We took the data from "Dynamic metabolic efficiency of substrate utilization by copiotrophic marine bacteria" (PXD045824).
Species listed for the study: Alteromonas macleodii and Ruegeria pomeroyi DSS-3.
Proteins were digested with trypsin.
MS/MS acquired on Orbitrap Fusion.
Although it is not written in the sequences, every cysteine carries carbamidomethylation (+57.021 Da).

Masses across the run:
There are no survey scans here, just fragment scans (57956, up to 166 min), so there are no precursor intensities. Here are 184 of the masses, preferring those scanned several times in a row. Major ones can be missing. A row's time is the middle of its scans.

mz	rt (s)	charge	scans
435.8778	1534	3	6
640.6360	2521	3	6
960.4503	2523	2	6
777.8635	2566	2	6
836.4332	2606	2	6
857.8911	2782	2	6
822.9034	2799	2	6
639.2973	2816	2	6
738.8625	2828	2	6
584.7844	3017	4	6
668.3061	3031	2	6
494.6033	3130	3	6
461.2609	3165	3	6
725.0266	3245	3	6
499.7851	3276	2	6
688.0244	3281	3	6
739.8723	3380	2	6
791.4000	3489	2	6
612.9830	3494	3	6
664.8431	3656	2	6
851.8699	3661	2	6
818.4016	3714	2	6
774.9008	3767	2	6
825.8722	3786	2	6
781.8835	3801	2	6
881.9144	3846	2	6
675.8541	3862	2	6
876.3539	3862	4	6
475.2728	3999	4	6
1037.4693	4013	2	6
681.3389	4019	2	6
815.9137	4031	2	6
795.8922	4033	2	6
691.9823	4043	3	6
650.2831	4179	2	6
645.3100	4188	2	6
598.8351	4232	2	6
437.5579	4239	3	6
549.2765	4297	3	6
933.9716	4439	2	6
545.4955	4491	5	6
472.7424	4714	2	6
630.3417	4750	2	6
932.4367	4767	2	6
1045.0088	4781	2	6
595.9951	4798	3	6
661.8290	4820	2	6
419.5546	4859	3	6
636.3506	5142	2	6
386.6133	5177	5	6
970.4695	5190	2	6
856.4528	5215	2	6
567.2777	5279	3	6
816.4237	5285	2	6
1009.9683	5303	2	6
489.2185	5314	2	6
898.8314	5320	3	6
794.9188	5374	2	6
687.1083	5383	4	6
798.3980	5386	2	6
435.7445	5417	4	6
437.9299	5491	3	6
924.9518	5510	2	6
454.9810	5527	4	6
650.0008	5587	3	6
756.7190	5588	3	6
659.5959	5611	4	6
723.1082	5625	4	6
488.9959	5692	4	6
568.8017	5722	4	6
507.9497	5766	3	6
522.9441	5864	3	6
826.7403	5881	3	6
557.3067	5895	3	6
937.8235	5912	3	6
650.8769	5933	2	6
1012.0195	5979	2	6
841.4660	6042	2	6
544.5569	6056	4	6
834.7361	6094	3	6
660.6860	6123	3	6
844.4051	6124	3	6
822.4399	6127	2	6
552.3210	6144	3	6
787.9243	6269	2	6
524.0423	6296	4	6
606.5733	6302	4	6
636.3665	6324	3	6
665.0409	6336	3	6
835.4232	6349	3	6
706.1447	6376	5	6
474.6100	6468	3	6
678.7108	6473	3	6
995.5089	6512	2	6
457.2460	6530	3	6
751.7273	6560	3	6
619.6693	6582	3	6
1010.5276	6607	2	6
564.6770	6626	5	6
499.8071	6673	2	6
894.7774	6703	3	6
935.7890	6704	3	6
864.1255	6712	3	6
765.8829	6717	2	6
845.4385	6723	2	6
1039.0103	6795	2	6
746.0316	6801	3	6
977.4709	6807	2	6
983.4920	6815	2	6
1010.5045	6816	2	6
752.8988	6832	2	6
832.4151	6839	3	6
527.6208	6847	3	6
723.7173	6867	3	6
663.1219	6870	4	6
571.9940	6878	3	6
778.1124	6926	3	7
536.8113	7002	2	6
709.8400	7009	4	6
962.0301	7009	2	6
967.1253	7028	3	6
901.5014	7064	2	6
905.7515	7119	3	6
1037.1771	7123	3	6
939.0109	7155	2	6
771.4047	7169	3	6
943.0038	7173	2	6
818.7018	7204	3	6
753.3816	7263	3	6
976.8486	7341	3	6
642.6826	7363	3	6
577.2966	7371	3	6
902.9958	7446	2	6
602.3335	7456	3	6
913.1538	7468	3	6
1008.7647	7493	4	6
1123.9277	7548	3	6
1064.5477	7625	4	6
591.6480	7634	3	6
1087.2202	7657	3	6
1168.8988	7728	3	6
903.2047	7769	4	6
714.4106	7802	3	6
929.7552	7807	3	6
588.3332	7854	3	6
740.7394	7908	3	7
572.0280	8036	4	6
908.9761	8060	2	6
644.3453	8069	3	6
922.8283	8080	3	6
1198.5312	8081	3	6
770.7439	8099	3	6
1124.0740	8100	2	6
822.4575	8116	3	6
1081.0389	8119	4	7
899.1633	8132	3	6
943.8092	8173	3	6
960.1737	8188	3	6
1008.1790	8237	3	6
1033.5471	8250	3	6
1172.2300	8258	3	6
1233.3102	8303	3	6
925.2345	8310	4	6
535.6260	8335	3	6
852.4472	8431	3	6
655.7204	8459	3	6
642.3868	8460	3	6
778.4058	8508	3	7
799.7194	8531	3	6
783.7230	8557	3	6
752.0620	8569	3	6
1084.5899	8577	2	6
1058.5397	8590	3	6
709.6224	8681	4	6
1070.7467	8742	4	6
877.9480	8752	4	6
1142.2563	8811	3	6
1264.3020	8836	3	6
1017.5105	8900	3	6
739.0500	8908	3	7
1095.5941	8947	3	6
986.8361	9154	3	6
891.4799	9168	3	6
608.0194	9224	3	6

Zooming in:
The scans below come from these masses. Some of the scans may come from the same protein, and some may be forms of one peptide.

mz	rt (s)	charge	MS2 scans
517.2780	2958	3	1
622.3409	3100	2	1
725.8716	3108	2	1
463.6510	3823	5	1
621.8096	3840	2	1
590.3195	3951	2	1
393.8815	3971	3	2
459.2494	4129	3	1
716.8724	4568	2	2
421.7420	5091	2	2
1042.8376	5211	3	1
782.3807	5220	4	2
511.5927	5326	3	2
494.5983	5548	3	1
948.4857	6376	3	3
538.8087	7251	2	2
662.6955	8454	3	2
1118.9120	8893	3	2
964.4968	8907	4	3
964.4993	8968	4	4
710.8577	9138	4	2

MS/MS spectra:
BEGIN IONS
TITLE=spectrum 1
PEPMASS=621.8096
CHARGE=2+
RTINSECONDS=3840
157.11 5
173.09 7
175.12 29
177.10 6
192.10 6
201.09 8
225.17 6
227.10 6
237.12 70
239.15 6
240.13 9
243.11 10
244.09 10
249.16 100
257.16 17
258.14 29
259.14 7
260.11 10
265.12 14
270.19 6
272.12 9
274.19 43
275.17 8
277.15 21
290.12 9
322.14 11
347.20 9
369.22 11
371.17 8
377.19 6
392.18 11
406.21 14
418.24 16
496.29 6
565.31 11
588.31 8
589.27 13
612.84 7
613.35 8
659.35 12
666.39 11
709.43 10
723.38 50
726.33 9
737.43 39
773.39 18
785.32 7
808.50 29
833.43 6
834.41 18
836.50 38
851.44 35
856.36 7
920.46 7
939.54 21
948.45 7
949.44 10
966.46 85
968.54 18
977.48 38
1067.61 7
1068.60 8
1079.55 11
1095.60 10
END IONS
Match: YLDQTGFAATR (0.99)
Protein: Precorrin-6Y C5,15-methyltransferase (Decarboxylating) (cobL, Q5LPH9)
What each peak is: 157.11 (y1-H2O+), 175.12 (y1+), 249.16 (a2+), 259.14 (b2-H2O+), 277.15 (b2+), 347.20 (y3+), 392.18 (b3+), 418.24 (y4+), 565.31 (y5+), 723.38 (y7+), 833.43 (y8-H2O+), 834.41 (y8-NH3+), 851.44 (y8+), 948.45 (y9-H2O+), 949.44 (b9-H2O+), 966.46 (y9+), 1079.55 (y10+)
Probable second peptide in the scan: RIPEGLAVMQK [z=2] - 270.19 (b2+), 406.21 (y3+), 496.29 (b4+), 666.39 (b6+), 737.43 (b7+), 836.50 (b8+), 1095.60 (b10+)

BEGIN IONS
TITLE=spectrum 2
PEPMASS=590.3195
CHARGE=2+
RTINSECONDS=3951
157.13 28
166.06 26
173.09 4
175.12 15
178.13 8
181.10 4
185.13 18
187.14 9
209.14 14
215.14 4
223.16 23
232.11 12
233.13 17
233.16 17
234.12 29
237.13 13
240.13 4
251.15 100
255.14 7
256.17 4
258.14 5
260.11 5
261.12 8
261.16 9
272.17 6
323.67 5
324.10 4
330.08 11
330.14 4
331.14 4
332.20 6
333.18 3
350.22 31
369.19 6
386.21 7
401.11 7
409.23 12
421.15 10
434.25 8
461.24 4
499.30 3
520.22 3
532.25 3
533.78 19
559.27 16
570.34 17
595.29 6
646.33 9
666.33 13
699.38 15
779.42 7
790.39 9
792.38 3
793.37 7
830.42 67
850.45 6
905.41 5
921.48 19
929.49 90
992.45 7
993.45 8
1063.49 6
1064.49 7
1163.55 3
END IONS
Match: LHVMEALGGPR (0.99)
Protein: Precorrin-6Y C5,15-methyltransferase (Decarboxylating) (cobL, Q5LPH9)
What each peak is: 157.13 (internal AL-CO), 175.12 (y1+), 185.13 (internal AL), 209.14 (internal HV-CO), 223.16 (a2+), 237.13 (internal HV), 251.15 (b2+), 255.14 (y2-NH3+), 272.17 (y2+), 350.22 (b3+), 369.19 (y4-NH3+), 386.21 (y4+), 499.30 (y5+), 533.78 (y10++), 570.34 (y6+), 699.38 (y7+), 830.42 (y8+), 929.49 (y9+)

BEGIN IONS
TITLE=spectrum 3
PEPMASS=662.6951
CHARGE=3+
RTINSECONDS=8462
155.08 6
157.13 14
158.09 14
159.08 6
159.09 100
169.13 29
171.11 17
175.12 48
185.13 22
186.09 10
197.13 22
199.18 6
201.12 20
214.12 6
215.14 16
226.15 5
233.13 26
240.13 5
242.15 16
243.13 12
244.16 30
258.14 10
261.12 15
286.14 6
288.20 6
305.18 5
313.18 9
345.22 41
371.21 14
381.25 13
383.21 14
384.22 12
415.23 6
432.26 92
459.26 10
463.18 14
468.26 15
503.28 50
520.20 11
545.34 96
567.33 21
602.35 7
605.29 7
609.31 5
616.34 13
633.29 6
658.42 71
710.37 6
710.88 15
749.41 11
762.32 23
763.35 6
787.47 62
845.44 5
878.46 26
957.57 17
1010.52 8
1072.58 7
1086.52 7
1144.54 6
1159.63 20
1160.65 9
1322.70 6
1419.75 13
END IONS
Match: IAWPVPYSDGLEILSGLR (0.99)
Protein: Precorrin-6Y C5,15-methyltransferase (Decarboxylating) (cobL, Q5LPH9)
What each peak is: 157.13 (a2+), 158.09 (y1-NH3+), 159.09 (Imm-W), 169.13 (internal PV-CO), 171.11 (internal GL), 175.12 (y1+), 185.13 (b2+), 197.13 (internal PV), 201.12 (internal LS), 215.14 (internal LE-CO), 233.13 (internal PY-CO), 240.13 (internal LSG-H2O), 243.13 (internal LE), 258.14 (internal LSG), 261.12 (internal PY), 286.14 (internal DGL), 288.20 (y2+), 345.22 (y3+), 371.21 (b3+), 383.21 (internal WPV), 415.23 (y4-NH3+), 432.26 (y4+), 463.18 (internal PYSD), 468.26 (b4+), 520.20 (internal PYSDG), 545.34 (y5+), 567.33 (b5+), 633.29 (internal PYSDGL), 658.42 (y6+), 710.37 (y13++), 787.47 (y7+), 957.57 (y9+), 1072.58 (y10+), 1086.52 (b10+), 1159.63 (y11+), 1322.70 (y12+), 1419.75 (y13+)

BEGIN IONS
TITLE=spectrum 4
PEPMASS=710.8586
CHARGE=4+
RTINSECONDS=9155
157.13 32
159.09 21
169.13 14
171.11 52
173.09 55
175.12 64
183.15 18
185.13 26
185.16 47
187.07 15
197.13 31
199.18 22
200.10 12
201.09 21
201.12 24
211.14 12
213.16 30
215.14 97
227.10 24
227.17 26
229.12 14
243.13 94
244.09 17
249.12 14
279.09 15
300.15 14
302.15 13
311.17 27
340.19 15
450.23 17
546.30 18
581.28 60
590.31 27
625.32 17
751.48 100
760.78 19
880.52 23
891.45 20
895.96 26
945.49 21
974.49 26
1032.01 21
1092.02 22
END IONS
Match: none found

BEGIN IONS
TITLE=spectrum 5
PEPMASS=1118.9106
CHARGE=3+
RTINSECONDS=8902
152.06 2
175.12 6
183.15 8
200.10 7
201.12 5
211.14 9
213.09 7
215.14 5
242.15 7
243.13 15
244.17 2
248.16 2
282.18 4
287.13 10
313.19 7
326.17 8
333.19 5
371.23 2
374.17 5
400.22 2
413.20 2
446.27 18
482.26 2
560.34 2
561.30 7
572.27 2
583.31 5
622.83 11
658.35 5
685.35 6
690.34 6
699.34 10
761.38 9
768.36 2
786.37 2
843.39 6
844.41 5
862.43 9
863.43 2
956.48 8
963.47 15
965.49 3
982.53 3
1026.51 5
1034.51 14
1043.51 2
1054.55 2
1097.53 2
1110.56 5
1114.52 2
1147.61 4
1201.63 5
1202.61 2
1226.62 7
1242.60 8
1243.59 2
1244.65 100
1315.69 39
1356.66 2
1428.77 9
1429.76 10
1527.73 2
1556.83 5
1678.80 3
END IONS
Match: IEMPDISGLSAQLGDLSAQLAPLATTAEDLSAR (0.99)
Protein: Mitochondrial inner membrane protein (SPO3852, Q5LLR9)
What each peak is: 175.12 (y1+), 183.15 (internal PL-CO), 200.10 (internal AQ), 201.12 (internal IS), 211.14 (internal PL), 213.09 (internal PD), 215.14 (a2+), 242.15 (internal QL), 243.13 (b2+), 282.18 (internal LAP), 287.13 (internal SAQ), 313.19 (internal AQL), 326.17 (internal PDI), 333.19 (y3+), 371.23 (internal ISGL), 374.17 (b3+), 400.22 (internal LSAQ), 413.20 (internal PDIS), 446.27 (y4+), 561.30 (y5+), 583.31 (internal PDISGL), 622.83 (y12++), 658.35 (y13++), 690.34 (y6+), 699.34 (b6+), 761.38 (y7+), 768.36 (b7-H2O+), 786.37 (b7+), 843.39 (b8+), 844.41 (y8-H2O+), 862.43 (y8+), 956.48 (b9+), 963.47 (y9+), 1034.51 (y10+), 1043.51 (b10+), 1147.61 (y11+), 1226.62 (y12-H2O+), 1242.60 (b12+), 1244.65 (y12+), 1315.69 (y13+), 1428.77 (y14+), 1527.73 (b15+), 1556.83 (y15+)

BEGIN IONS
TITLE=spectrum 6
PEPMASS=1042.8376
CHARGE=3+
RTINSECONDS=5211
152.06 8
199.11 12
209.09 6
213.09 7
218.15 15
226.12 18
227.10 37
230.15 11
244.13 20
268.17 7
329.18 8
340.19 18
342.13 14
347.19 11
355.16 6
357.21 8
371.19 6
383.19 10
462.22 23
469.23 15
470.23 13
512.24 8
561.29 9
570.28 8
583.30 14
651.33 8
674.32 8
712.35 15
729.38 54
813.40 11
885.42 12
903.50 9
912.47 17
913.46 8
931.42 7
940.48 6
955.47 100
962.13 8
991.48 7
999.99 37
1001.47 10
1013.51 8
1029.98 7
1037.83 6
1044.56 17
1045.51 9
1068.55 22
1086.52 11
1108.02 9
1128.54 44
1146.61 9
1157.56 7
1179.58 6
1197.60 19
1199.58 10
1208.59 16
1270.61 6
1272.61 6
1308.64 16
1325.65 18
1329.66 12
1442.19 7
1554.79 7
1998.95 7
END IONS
Match: KDPELETVTDPMSETKQELPEPAVDEAK (0.99)
Protein: Mitochondrial inner membrane protein (SPO3852, Q5LLR9)
What each peak is: 213.09 (internal DP), 218.15 (y2+), 226.12 (b2-H2O+), 227.10 (b2-NH3+), 230.15 (internal TK), 244.13 (b2+), 268.17 (internal PAV), 329.18 (y3-H2O+), 340.19 (internal PEL), 342.13 (internal DPE), 347.19 (y3+), 371.19 (internal QEL), 383.19 (internal PAVD), 462.22 (y4+), 469.23 (y9-H2O++), 470.23 (b4+), 512.24 (internal PAVDE), 561.29 (y5+), 570.28 (internal PELET), 583.30 (b5+), 674.32 (internal PMSETK), 712.35 (b6+), 729.38 (y7+), 813.40 (b7+), 912.47 (b8+), 955.47 (y9+), 991.48 (y18-NH3++), 999.99 (y18++), 1013.51 (b9+), 1029.98 (b18++), 1068.55 (y10+), 1086.52 (b19++), 1108.02 (y20++), 1128.54 (b10+), 1157.56 (y21++), 1179.58 (y11-H2O+), 1197.60 (y11+), 1199.58 (b21++), 1208.59 (b11-NH3+), 1272.61 (y23++), 1308.64 (y12-NH3+), 1325.65 (y12+), 1442.19 (y26++), 1554.79 (y14+), 1998.95 (y18+)

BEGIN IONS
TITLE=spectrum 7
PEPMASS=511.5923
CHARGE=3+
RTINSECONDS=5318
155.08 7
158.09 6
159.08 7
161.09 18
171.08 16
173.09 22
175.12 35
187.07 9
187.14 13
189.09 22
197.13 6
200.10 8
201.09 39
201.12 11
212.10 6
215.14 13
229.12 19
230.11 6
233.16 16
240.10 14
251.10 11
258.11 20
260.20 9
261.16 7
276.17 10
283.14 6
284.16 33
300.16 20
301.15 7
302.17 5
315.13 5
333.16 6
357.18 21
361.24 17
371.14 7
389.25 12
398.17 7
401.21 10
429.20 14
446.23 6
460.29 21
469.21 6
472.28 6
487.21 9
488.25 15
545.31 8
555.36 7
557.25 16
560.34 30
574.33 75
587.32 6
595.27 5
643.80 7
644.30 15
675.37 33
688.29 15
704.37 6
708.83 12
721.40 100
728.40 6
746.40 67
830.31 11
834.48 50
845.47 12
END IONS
Match: AEVEQMVADAQTLK (0.99)
Protein: Mitochondrial inner membrane protein (SPO3852, Q5LLR9)
What each peak is: 173.09 (a2+), 201.09 (b2+), 258.11 (internal ADA), 260.20 (y2+), 283.14 (internal AQT-H2O), 300.16 (b3+), 301.15 (internal AQT), 315.13 (internal DAQ), 357.18 (internal VEQ), 361.24 (y3+), 429.20 (b4+), 472.28 (y4-NH3+), 560.34 (y5+), 675.37 (y6+), 688.29 (b6+), 728.40 (y7-H2O+), 746.40 (y7+), 845.47 (y8+)
Probable second peptide in the scan: STLFNALTR [z=2] - 175.12 (y1+), 189.09 (b2+), 276.17 (y2+), 302.17 (b3+), 389.25 (y3+), 460.29 (y4+), 574.33 (y5+), 721.40 (y6+), 834.48 (y7+)

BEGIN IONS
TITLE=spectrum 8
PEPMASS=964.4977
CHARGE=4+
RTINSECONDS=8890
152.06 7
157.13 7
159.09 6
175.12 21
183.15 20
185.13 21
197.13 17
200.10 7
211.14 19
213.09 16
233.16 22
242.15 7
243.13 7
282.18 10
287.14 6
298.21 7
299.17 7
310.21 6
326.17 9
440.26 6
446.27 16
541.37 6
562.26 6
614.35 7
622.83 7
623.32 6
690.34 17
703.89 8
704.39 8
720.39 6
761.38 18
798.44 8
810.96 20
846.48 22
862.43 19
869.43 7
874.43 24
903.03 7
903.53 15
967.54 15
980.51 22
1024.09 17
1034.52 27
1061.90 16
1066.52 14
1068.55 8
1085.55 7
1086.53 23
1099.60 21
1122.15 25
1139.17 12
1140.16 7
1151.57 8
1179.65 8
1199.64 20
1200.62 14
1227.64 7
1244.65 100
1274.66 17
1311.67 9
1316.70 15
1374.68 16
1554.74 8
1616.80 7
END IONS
Compared with scan 5, this peptide measures about 500.25 Da heavier. The peaks in common include that scan's y1+, y4+, y6+, y7+, y8+, y10+, y12+ and y12++. Shifted by that mass: that scan's b3+ to 874.43 (b8+ here).
Match: SDIGKIEMPDISGLSAQLGDLSAQLAPLATTAEDLSAR (0.90)
Protein: Mitochondrial inner membrane protein (SPO3852, Q5LLR9)
What each peak is: 175.12 (y1+), 282.18 (internal LAP), 287.14 (internal SAQ), 299.17 (b6-NH3++), 326.17 (internal PDI), 446.27 (y4+), 614.35 (b6+), 622.83 (y12++), 690.34 (y6+), 761.38 (y7+), 862.43 (y8+), 874.43 (b8+), 1034.52 (y10+), 1086.53 (b10+), 1227.64 (y12-NH3+), 1244.65 (y12+)

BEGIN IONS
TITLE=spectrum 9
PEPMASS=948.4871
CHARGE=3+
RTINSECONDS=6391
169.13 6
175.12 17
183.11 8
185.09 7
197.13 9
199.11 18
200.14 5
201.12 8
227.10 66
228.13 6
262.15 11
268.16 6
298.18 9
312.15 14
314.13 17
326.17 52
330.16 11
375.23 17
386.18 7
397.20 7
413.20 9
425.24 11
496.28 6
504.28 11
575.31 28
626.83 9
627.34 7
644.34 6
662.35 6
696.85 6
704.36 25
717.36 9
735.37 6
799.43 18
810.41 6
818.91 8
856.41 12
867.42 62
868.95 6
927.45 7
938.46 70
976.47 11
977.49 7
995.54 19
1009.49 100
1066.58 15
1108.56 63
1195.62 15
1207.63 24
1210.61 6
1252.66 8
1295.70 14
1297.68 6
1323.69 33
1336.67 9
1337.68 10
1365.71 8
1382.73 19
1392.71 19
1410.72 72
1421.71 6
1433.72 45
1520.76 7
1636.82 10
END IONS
Match: LSELEARPVAEGASPEVVAAYEAELSR (0.99)
Protein: Mitochondrial inner membrane protein (SPO3852, Q5LLR9)
What each peak is: 169.13 (internal PV-CO), 175.12 (y1+), 183.11 (b2-H2O+), 185.09 (internal SP), 197.13 (internal PV), 199.11 (internal PE-CO), 201.12 (b2+), 227.10 (internal PE), 262.15 (y2+), 268.16 (internal PVA), 312.15 (b3-H2O+), 314.13 (internal SPE), 326.17 (internal PEV), 330.16 (b3+), 375.23 (y3+), 413.20 (internal SPEV), 425.24 (b4-H2O+), 504.28 (y4+), 575.31 (y5+), 626.83 (b12++), 662.35 (b13++), 696.85 (b14-H2O++), 704.36 (y6+), 717.36 (y13++), 799.43 (b7+), 810.41 (b16-NH3++), 818.91 (b16++), 867.42 (y7+), 938.46 (y8+), 995.54 (b9+), 1009.49 (y9+), 1066.58 (b10+), 1108.56 (y10+), 1195.62 (b11+), 1207.63 (y11+), 1252.66 (b12+), 1295.70 (a13+), 1323.69 (b13+), 1336.67 (y12+), 1337.68 (y12+ 13C), 1382.73 (a14+), 1392.71 (b14-H2O+), 1410.72 (b14+), 1433.72 (y13+), 1520.76 (y14+), 1636.82 (b16+)

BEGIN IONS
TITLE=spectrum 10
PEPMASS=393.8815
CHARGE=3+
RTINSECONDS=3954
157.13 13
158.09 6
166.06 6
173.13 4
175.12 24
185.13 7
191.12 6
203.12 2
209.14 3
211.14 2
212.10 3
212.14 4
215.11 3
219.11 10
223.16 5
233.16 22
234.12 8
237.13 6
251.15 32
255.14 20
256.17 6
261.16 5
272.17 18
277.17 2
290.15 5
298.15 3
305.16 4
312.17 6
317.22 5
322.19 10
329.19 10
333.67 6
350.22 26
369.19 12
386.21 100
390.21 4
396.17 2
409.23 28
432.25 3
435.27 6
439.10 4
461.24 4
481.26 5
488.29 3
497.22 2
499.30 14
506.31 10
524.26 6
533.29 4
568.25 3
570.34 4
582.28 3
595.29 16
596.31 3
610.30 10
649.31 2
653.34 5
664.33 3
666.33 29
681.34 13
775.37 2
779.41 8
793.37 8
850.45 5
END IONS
The same neutral mass as scan 2, at another charge and at about the same time. The peaks in common include scan 2's b2+, b3+, y1+, y2+, y4+, y5+ and y6+.
Match: LHVMEALGGPR (0.99)
Protein: Precorrin-6Y C5,15-methyltransferase (Decarboxylating) (cobL, Q5LPH9)
What each peak is: 157.13 (internal AL-CO), 158.09 (y1-NH3+), 175.12 (y1+), 185.13 (internal AL), 209.14 (internal HV-CO), 212.10 (internal GGP), 223.16 (a2+), 237.13 (internal HV), 251.15 (b2+), 255.14 (y2-NH3+), 272.17 (y2+), 312.17 (y3-NH3+), 329.19 (y3+), 350.22 (b3+), 369.19 (y4-NH3+), 386.21 (y4+), 481.26 (b4+), 497.22 (internal HVME), 499.30 (y5+), 570.34 (y6+), 610.30 (b5+), 653.34 (a6+), 681.34 (b6+)

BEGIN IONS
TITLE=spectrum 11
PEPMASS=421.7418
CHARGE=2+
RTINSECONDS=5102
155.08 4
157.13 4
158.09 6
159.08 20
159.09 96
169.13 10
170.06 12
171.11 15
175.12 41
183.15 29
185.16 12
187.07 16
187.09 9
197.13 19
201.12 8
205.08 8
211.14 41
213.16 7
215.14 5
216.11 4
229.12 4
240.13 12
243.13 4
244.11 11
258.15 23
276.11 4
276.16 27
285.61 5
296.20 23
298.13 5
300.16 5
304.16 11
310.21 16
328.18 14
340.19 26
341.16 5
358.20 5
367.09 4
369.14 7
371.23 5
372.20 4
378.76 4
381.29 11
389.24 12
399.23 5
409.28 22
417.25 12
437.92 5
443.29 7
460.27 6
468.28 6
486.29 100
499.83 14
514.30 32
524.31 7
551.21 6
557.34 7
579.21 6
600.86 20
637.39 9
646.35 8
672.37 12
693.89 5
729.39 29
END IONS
Match: LGWPLEK (0.99)
Protein: Precorrin-6Y C5,15-methyltransferase (Decarboxylating) (cobL, Q5LPH9)
What each peak is: 159.09 (Imm-W), 171.11 (b2+), 258.15 (y2-H2O+), 276.16 (y2+), 340.19 (internal PLE), 371.23 (y3-H2O+), 389.24 (y3+), 468.28 (y4-H2O+), 486.29 (y4+), 672.37 (y5+), 729.39 (y6+)

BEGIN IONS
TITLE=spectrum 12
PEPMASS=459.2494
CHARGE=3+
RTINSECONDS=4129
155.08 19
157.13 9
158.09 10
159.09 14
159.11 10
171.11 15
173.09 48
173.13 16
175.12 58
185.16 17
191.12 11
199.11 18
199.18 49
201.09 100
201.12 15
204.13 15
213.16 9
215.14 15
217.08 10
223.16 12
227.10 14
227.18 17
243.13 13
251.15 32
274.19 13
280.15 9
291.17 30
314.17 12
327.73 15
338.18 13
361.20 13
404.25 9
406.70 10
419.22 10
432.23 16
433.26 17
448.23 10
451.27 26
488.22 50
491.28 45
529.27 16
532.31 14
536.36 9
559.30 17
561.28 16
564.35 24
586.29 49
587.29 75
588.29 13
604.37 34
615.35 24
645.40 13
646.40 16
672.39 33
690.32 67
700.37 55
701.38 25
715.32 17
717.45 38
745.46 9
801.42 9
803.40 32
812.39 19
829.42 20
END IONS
Match: HLSLLPEGPQER (0.99)
Protein: Precorrin-6Y C5,15-methyltransferase (Decarboxylating) (cobL, Q5LPH9)
What each peak is: 158.09 (y1-NH3+), 175.12 (y1+), 223.16 (a2+), 251.15 (b2+), 338.18 (b3+), 406.70 (y7++), 433.26 (b4-H2O+), 451.27 (b4+), 529.27 (y4+), 536.36 (a5+), 564.35 (b5+), 586.29 (y5+), 812.39 (y7+)

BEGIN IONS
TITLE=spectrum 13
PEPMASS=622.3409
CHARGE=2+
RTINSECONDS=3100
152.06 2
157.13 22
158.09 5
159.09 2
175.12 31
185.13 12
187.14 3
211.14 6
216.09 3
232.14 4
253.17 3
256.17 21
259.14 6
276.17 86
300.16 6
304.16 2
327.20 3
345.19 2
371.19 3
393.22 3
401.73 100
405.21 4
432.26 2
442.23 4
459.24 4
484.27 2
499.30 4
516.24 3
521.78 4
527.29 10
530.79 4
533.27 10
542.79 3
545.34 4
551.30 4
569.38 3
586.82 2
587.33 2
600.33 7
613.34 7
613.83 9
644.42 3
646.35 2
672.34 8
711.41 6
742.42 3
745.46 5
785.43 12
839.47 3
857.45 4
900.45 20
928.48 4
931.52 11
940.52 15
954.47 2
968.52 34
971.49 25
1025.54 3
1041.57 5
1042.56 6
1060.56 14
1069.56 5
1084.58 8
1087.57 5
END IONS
Match: AALADLRQETR (0.99)
Protein: Mitochondrial inner membrane protein (SPO3852, Q5LLR9)
What each peak is: 157.13 (internal AL-CO), 158.09 (y1-NH3+), 175.12 (y1+), 185.13 (internal AL), 256.17 (b3+), 259.14 (y2-NH3+), 276.17 (y2+), 300.16 (internal LAD), 327.20 (b4+), 345.19 (y5++), 371.19 (internal ALAD), 393.22 (y6-NH3++), 401.73 (y6++), 405.21 (y3+), 442.23 (b5+), 459.24 (y7++), 516.24 (y4-NH3+), 527.29 (internal LRQE), 533.27 (y4+), 542.79 (y9-NH3++), 551.30 (y9++), 586.82 (y10++), 587.33 (y10++ 13C), 613.34 (parent-H2O++), 613.83 (parent-H2O++ 13C), 672.34 (y5-NH3+), 711.41 (b7+), 785.43 (y6-NH3+), 839.47 (b8+), 900.45 (y7-NH3+), 940.52 (a9+), 968.52 (b9+), 971.49 (y8-NH3+), 1041.57 (a10+), 1042.56 (a10+ 13C), 1069.56 (b10+), 1084.58 (y9-NH3+)

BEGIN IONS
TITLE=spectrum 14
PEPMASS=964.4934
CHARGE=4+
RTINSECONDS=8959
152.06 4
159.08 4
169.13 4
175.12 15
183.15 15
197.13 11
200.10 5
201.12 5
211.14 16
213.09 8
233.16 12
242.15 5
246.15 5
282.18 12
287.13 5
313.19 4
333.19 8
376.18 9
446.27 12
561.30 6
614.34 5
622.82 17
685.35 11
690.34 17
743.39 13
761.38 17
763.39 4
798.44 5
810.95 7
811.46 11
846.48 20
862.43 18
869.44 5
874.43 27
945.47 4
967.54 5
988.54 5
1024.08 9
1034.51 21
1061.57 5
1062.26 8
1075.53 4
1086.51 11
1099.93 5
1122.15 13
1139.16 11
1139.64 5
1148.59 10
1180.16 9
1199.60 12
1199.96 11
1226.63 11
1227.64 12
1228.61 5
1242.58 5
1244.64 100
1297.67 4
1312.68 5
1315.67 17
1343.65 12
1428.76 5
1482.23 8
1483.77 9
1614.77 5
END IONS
The same precursor as scan 8. Recurring here: that scan's y1+, y4+, y6+, y7+, y8+, y10+, y12+ and y12++.
Match: SDIGKIEMPDISGLSAQLGDLSAQLAPLATTAEDLSAR (0.99)
Protein: Mitochondrial inner membrane protein (SPO3852, Q5LLR9)
What each peak is: 159.08 (internal SA), 175.12 (y1+), 183.15 (internal PL-CO), 200.10 (internal AQ), 201.12 (internal IS), 211.14 (internal PL), 213.09 (internal PD), 242.15 (internal QL), 246.15 (y2+), 282.18 (internal LAP), 287.13 (internal SAQ), 313.19 (internal AQL), 333.19 (y3+), 446.27 (y4+), 561.30 (y5+), 614.34 (b6+), 622.82 (y12++), 690.34 (y6+), 743.39 (b7+), 761.38 (y7+), 763.39 (b15-H2O++), 862.43 (y8+), 874.43 (b8+), 945.47 (y9-H2O+), 1034.51 (y10+), 1086.51 (b10+), 1199.60 (b11+), 1226.63 (y12-H2O+), 1227.64 (y12-H2O+ 13C), 1244.64 (y12+), 1297.67 (y13-H2O+), 1315.67 (y13+), 1343.65 (b13+), 1428.76 (y14+), 1614.77 (b16+)

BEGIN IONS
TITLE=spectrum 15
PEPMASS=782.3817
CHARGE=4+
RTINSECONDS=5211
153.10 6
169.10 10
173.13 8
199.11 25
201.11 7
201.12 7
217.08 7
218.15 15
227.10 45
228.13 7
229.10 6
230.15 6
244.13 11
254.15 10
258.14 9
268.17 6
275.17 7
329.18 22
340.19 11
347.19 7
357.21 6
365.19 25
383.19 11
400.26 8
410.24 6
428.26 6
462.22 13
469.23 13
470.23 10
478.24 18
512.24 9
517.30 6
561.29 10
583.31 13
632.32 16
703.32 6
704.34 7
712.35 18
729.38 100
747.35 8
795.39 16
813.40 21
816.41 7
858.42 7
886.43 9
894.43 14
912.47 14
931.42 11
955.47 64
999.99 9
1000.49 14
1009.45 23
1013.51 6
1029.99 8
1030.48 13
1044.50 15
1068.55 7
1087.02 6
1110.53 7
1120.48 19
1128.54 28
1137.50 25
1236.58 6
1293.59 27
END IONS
Same neutral mass as scan 6, at another charge and at about the same time. The peaks in common include scan 6's y2+, y3+, y4+, y5+, y7+, y9+, y10+ and y18++.
Match: KDPELETVTDPMSETKQELPEPAVDEAK (0.99)
Protein: Mitochondrial inner membrane protein (SPO3852, Q5LLR9)
What each peak is: 169.10 (internal PA), 201.11 (internal PM-CO), 201.12 (y2-NH3+), 217.08 (internal TD), 218.15 (y2+), 227.10 (b2-NH3+), 229.10 (internal PM), 230.15 (internal TK), 244.13 (b2+), 268.17 (internal PAV), 329.18 (y3-H2O+), 340.19 (internal PEL), 347.19 (y3+), 365.19 (y7++), 383.19 (internal PAVD), 462.22 (y4+), 469.23 (y9-H2O++), 470.23 (b4+), 478.24 (y9++), 512.24 (internal PAVDE), 561.29 (y5+), 583.31 (b5+), 632.32 (y6+), 712.35 (b6+), 729.38 (y7+), 795.39 (b7-H2O+), 813.40 (b7+), 858.42 (y8+), 886.43 (y24+++), 912.47 (b8+), 955.47 (y9+), 999.99 (y18++), 1000.49 (y18++ 13C), 1013.51 (b9+), 1029.99 (b18++), 1068.55 (y10+), 1110.53 (b10-H2O+), 1128.54 (b10+)

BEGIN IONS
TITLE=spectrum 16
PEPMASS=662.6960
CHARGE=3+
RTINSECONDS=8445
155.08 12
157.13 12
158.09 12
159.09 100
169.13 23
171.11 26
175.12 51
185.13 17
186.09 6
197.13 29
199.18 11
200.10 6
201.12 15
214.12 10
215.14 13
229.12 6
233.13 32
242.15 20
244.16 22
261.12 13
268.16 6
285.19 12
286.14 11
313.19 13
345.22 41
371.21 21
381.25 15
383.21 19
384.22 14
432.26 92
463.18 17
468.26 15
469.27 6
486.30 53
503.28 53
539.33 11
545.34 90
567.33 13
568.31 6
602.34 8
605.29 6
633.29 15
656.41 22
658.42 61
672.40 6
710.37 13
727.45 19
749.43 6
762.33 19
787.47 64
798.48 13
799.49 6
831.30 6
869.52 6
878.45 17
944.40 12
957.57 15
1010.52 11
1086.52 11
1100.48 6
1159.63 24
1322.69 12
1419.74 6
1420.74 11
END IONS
Same precursor as scan 3 and at about the same time. Recurring here: that scan's y5+, y6+, y7+, y9+, y11+, y12+, y13+ and y13++.
Match: IAWPVPYSDGLEILSGLR (0.99)
Protein: Precorrin-6Y C5,15-methyltransferase (Decarboxylating) (cobL, Q5LPH9)
What each peak is: 157.13 (a2+), 158.09 (y1-NH3+), 159.09 (Imm-W), 169.13 (internal PV-CO), 171.11 (internal GL), 175.12 (y1+), 185.13 (b2+), 197.13 (internal PV), 201.12 (internal LS), 233.13 (internal PY-CO), 261.12 (internal PY), 286.14 (internal DGL), 345.22 (y3+), 371.21 (b3+), 383.21 (internal WPV), 432.26 (y4+), 463.18 (internal PYSD), 468.26 (b4+), 539.33 (a5+), 545.34 (y5+), 567.33 (b5+), 633.29 (internal PYSDGL), 658.42 (y6+), 710.37 (y13++), 787.47 (y7+), 957.57 (y9+), 1086.52 (b10+), 1159.63 (y11+), 1322.69 (y12+), 1419.74 (y13+), 1420.74 (y13+ 13C)

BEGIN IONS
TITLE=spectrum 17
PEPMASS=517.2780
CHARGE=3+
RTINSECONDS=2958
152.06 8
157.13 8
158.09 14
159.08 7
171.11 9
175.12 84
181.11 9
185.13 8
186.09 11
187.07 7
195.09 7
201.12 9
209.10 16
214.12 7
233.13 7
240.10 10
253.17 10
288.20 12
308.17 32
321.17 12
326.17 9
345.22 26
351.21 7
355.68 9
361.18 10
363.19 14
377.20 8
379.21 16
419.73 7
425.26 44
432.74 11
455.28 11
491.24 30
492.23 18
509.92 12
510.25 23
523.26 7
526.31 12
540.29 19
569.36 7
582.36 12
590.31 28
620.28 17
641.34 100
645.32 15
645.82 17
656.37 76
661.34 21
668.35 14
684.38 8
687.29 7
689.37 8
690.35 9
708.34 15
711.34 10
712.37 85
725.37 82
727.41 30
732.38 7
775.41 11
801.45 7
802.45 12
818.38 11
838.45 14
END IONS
Match: IRANADALGQDHLR (0.99)
Protein: Precorrin-6Y C5,15-methyltransferase (Decarboxylating) (cobL, Q5LPH9)
What each peak is: 157.13 (internal AL-CO), 158.09 (y1-NH3+), 159.08 (internal AD-CO), 171.11 (internal LG), 175.12 (y1+), 185.13 (internal AL), 186.09 (internal AN), 187.07 (internal AD), 253.17 (b2-NH3+), 288.20 (y2+), 321.17 (b6++), 326.17 (y5-NH3++), 363.19 (y6++), 419.73 (y7++), 425.26 (y3+), 432.74 (b9-H2O++), 455.28 (b4+), 523.26 (y4-NH3+), 526.31 (b5+), 540.29 (y4+), 641.34 (b6+), 668.35 (y5+), 684.38 (a7+), 708.34 (y6-NH3+), 712.37 (b7+), 725.37 (y6+), 775.41 (parent++), 838.45 (y7+)
Probable second peptide in the scan: GDEKAADQAAVNAMR [z=3] - 377.20 (y3+), 491.24 (y4+), 590.31 (y5+), 661.34 (y6+), 687.29 (b7+), 732.38 (y7+)

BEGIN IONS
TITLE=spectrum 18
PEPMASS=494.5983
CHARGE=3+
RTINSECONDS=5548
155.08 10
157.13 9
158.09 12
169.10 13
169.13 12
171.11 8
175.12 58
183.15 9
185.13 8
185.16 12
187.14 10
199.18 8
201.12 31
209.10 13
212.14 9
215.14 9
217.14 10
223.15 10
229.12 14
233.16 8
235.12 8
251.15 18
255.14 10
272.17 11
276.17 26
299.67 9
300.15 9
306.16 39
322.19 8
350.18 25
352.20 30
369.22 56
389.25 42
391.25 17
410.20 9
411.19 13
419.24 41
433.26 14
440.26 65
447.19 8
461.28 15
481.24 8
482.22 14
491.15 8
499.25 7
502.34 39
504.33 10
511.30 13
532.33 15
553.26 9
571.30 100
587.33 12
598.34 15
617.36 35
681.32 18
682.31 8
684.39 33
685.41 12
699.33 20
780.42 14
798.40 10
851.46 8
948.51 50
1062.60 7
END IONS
Match: QALDAAEVIMAPPR (0.99)
Protein: Precorrin-6Y C5,15-methyltransferase (Decarboxylating) (cobL, Q5LPH9)
What each peak is: 157.13 (internal AL-CO), 158.09 (y1-NH3+), 169.10 (internal AP), 175.12 (y1+), 185.13 (internal AL), 201.12 (internal LD-CO), 229.12 (internal LD), 255.14 (y2-NH3+), 272.17 (y2+), 352.20 (y3-NH3+), 369.22 (y3+), 410.20 (b4-H2O+), 411.19 (b4-NH3+), 440.26 (y4+), 481.24 (b5-H2O+), 482.22 (b5-NH3+), 499.25 (b5+), 553.26 (b6-NH3+), 571.30 (y5+), 681.32 (b7-H2O+), 684.39 (y6+), 699.33 (b7+), 798.40 (b8+)
Probable second peptide in the scan: IPAHLPAYDILTR [z=3] - 276.17 (y2+), 389.25 (y3+), 419.24 (b4+), 502.34 (y4+), 532.33 (b5+), 617.36 (y5+), 851.46 (y7+), 948.51 (y8+)

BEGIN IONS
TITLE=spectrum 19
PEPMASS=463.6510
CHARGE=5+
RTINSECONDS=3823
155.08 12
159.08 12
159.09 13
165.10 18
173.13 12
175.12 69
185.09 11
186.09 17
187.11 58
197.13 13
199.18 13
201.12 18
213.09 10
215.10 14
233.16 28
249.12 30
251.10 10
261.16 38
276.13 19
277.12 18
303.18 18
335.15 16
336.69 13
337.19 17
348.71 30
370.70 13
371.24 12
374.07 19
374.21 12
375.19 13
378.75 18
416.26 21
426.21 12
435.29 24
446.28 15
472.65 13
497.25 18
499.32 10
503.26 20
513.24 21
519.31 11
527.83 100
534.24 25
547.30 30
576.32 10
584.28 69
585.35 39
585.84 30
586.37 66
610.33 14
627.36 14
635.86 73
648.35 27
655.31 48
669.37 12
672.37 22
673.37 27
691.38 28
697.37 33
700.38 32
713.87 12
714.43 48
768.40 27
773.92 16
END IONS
Match: ASGRPDAIFETDGQITKRPVR (0.99)
Protein: Precorrin-6Y C5,15-methyltransferase (Decarboxylating) (cobL, Q5LPH9)
What each peak is: 159.08 (b2+), 175.12 (y1+), 371.24 (y3+), 378.75 (y6++), 426.21 (internal GRPD), 435.29 (y7++), 519.31 (y9-NH3++), 527.83 (y9++), 584.28 (b6+), 627.36 (y11-NH3++), 635.86 (y11++), 648.35 (y17+++), 655.31 (b7+), 691.38 (y12-H2O++), 700.38 (y12++), 768.40 (b8+), 773.92 (y13++)

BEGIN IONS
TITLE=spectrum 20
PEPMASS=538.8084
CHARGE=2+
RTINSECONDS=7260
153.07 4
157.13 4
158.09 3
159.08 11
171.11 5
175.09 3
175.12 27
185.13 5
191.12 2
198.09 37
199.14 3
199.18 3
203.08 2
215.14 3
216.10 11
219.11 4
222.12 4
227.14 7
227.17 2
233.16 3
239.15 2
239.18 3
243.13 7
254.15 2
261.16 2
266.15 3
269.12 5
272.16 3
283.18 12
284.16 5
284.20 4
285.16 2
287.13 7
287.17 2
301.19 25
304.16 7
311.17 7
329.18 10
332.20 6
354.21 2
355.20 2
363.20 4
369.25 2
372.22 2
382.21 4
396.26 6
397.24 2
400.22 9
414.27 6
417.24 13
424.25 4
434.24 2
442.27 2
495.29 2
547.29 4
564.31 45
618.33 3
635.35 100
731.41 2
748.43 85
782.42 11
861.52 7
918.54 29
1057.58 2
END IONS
Match: GTGLLAFLER (0.99)
Protein: Mitochondrial inner membrane protein (SPO3852, Q5LLR9)
What each peak is: 157.13 (internal LA-CO), 158.09 (y1-NH3+), 159.08 (b2+), 171.11 (internal GL), 175.12 (y1+), 185.13 (internal LA), 191.12 (internal AF-CO), 198.09 (b3-H2O+), 199.18 (internal LL-CO), 215.14 (internal LE-CO), 216.10 (b3+), 219.11 (internal AF), 227.17 (internal LL), 233.16 (internal FL-CO), 243.13 (internal LE), 254.15 (internal TGL-H2O), 261.16 (internal FL), 272.16 (internal TGL), 284.20 (internal GLL), 287.13 (y2-NH3+), 301.19 (a4+), 304.16 (y2+), 311.17 (b4-H2O+), 329.18 (b4+), 332.20 (internal LAF), 400.22 (y3-NH3+), 414.27 (a5+), 417.24 (y3+), 424.25 (b5-H2O+), 442.27 (b5+), 495.29 (b6-H2O+), 547.29 (y4-NH3+), 564.31 (y4+), 618.33 (y5-NH3+), 635.35 (y5+), 731.41 (y6-NH3+), 748.43 (y6+), 861.52 (y7+), 918.54 (y8+)

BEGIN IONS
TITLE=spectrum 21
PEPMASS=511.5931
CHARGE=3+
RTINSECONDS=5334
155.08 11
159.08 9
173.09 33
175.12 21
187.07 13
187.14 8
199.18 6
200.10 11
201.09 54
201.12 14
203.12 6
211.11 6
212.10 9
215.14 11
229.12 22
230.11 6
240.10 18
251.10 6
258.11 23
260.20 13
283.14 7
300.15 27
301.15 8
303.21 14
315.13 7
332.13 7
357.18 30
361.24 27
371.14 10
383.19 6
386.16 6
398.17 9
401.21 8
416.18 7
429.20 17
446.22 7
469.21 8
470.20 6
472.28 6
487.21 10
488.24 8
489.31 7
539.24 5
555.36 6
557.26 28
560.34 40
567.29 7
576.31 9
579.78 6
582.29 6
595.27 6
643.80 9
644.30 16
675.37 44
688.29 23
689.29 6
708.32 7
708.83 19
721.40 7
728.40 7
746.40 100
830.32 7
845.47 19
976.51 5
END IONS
The same precursor as scan 7 and at about the same time. Recurring here: that scan's b4+, b6+, y2+, y3+, y5+, y6+, y7+ and y8+.
Match: AEVEQMVADAQTLK (0.99)
Protein: Mitochondrial inner membrane protein (SPO3852, Q5LLR9)
What each peak is: 159.08 (internal AD-CO), 173.09 (a2+), 187.07 (internal AD), 187.14 (internal TL-CO), 200.10 (internal AQ), 201.09 (b2+), 201.12 (internal EV-CO), 211.11 (internal EV-H2O), 212.10 (internal QT-H2O), 215.14 (internal TL), 229.12 (internal EV), 230.11 (internal QT), 240.10 (internal EQ-H2O), 258.11 (internal EQ), 260.20 (y2+), 283.14 (internal AQT-H2O), 300.15 (b3+), 301.15 (internal AQT), 315.13 (internal DAQ), 357.18 (internal VEQ), 361.24 (y3+), 386.16 (internal ADAQ), 416.18 (internal DAQT), 429.20 (b4+), 539.24 (b5-H2O+), 557.26 (b5+), 560.34 (y5+), 675.37 (y6+), 688.29 (b6+), 728.40 (y7-H2O+), 746.40 (y7+), 845.47 (y8+), 976.51 (y9+)

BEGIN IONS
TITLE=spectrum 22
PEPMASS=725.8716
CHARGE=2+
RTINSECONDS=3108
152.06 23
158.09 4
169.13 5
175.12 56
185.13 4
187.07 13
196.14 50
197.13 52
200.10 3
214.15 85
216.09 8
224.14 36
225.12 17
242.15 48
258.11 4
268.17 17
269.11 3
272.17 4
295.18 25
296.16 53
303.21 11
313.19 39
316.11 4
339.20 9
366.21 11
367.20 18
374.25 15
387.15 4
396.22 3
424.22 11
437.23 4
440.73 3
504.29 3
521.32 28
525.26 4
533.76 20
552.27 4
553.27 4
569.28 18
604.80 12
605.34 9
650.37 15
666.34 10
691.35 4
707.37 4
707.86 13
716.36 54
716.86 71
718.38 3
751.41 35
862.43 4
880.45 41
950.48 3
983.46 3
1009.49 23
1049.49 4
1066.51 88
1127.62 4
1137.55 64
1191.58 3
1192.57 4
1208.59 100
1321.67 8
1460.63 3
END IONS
Match: QLAAGEETEFAKR picked at isotope +1 (0.90)
Protein: NADH:ubiquinone oxidoreductase 41 kD complex I subunit (nuoE, Q5LPR9)
What each peak is: 158.09 (y1-NH3+), 175.12 (y1+), 185.13 (internal LA), 187.07 (internal GE), 200.10 (internal AAG), 214.15 (a2+), 224.14 (b2-H2O+), 225.12 (b2-NH3+), 242.15 (b2+), 258.11 (internal AGE), 295.18 (b3-H2O+), 296.16 (b3-NH3+), 303.21 (y2+), 313.19 (b3+), 316.11 (internal GEE), 366.21 (b4-H2O+), 367.20 (b4-NH3+), 374.25 (y3+), 387.15 (internal AGEE), 424.22 (b5-NH3+), 440.73 (y7++), 504.29 (y4-NH3+), 521.32 (y4+), 533.76 (y9++), 552.27 (b6-H2O+), 569.28 (y10++), 604.80 (y11++), 650.37 (y5+), 716.36 (parent-H2O++), 716.86 (parent-NH3++), 751.41 (y6+), 862.43 (y7-H2O+), 880.45 (y7+), 1009.49 (y8+), 1049.49 (y9-NH3+), 1066.51 (y9+), 1137.55 (y10+), 1208.59 (y11+), 1321.67 (y12+)

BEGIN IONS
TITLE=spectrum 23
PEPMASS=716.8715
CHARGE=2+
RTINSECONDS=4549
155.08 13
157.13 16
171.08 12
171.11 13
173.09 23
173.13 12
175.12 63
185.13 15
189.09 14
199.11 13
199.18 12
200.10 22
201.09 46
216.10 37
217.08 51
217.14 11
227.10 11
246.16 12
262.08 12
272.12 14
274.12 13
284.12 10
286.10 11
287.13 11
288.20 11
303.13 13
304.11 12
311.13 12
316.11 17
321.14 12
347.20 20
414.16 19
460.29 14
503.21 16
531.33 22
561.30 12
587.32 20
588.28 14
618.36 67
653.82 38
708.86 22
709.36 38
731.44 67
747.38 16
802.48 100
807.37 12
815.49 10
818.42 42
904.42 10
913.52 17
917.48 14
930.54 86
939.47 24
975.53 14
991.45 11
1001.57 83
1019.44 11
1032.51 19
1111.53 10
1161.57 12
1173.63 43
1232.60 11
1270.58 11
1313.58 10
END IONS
Match: TDSQAQALSALTAR (0.99)
Protein: Mitochondrial inner membrane protein (SPO3852, Q5LLR9)
What each peak is: 155.08 (internal TA-H2O), 157.13 (internal AL-CO), 173.09 (internal TA), 175.12 (y1+), 185.13 (internal AL), 189.09 (a2+), 200.10 (internal QA), 216.10 (internal SQ), 217.08 (b2+), 246.16 (y2+), 286.10 (b3-H2O+), 287.13 (internal SQA), 304.11 (b3+), 347.20 (y3+), 414.16 (b4-H2O+), 460.29 (y4+), 503.21 (b5+), 531.33 (y5+), 618.36 (y6+), 731.44 (y7+), 802.48 (y8+), 913.52 (y9-NH3+), 930.54 (y9+), 1001.57 (y10+)

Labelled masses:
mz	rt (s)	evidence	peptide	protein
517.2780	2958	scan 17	IRANADALGQDHLR	cobL
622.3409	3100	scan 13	AALADLRQETR	Mitochondrial inner membrane protein (Q5LLR9)
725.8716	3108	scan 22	QLAAGEETEFAKR picked at isotope +1	nuoE
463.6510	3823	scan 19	ASGRPDAIFETDGQITKRPVR	cobL
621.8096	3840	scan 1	YLDQTGFAATR	cobL
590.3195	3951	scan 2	LHVMEALGGPR	cobL
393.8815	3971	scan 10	LHVMEALGGPR	cobL
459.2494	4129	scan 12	HLSLLPEGPQER	cobL
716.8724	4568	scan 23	TDSQAQALSALTAR	Mitochondrial inner membrane protein (Q5LLR9)
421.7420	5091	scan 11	LGWPLEK	cobL
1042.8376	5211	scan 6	KDPELETVTDPMSETKQELPEPAVDEAK	Mitochondrial inner membrane protein (Q5LLR9)
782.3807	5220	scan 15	KDPELETVTDPMSETKQELPEPAVDEAK	Mitochondrial inner membrane protein (Q5LLR9)
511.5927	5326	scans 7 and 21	AEVEQMVADAQTLK	Mitochondrial inner membrane protein (Q5LLR9)
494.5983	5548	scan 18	QALDAAEVIMAPPR	cobL
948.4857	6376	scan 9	LSELEARPVAEGASPEVVAAYEAELSR	Mitochondrial inner membrane protein (Q5LLR9)
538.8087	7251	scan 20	GTGLLAFLER	Mitochondrial inner membrane protein (Q5LLR9)
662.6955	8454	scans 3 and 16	IAWPVPYSDGLEILSGLR	cobL
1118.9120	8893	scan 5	IEMPDISGLSAQLGDLSAQLAPLATTAEDLSAR	Mitochondrial inner membrane protein (Q5LLR9)
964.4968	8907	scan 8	SDIGKIEMPDISGLSAQLGDLSAQLAPLATTAEDLSAR	Mitochondrial inner membrane protein (Q5LLR9)
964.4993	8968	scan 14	SDIGKIEMPDISGLSAQLGDLSAQLAPLATTAEDLSAR	Mitochondrial inner membrane protein (Q5LLR9)
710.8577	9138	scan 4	no label	-

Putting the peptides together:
- Scans 1, 2, 3, 10, 11, 12, 16, 17, 18 and 19: 8 peptides of Precorrin-6Y C5,15-methyltransferase (Decarboxylating) (cobL, Q5LPH9). These scans cover residues 26-69, 115-121, 161-182, 218-238 and 289-302 of its 399 residues.
- Scans 5, 6, 7, 8, 9, 13, 14, 15, 20, 21 and 23: 8 peptides of Mitochondrial inner membrane protein (SPO3852, Q5LLR9). These scans cover residues 23-50, 184-262, 272-285 and 356-376 of its 452 residues.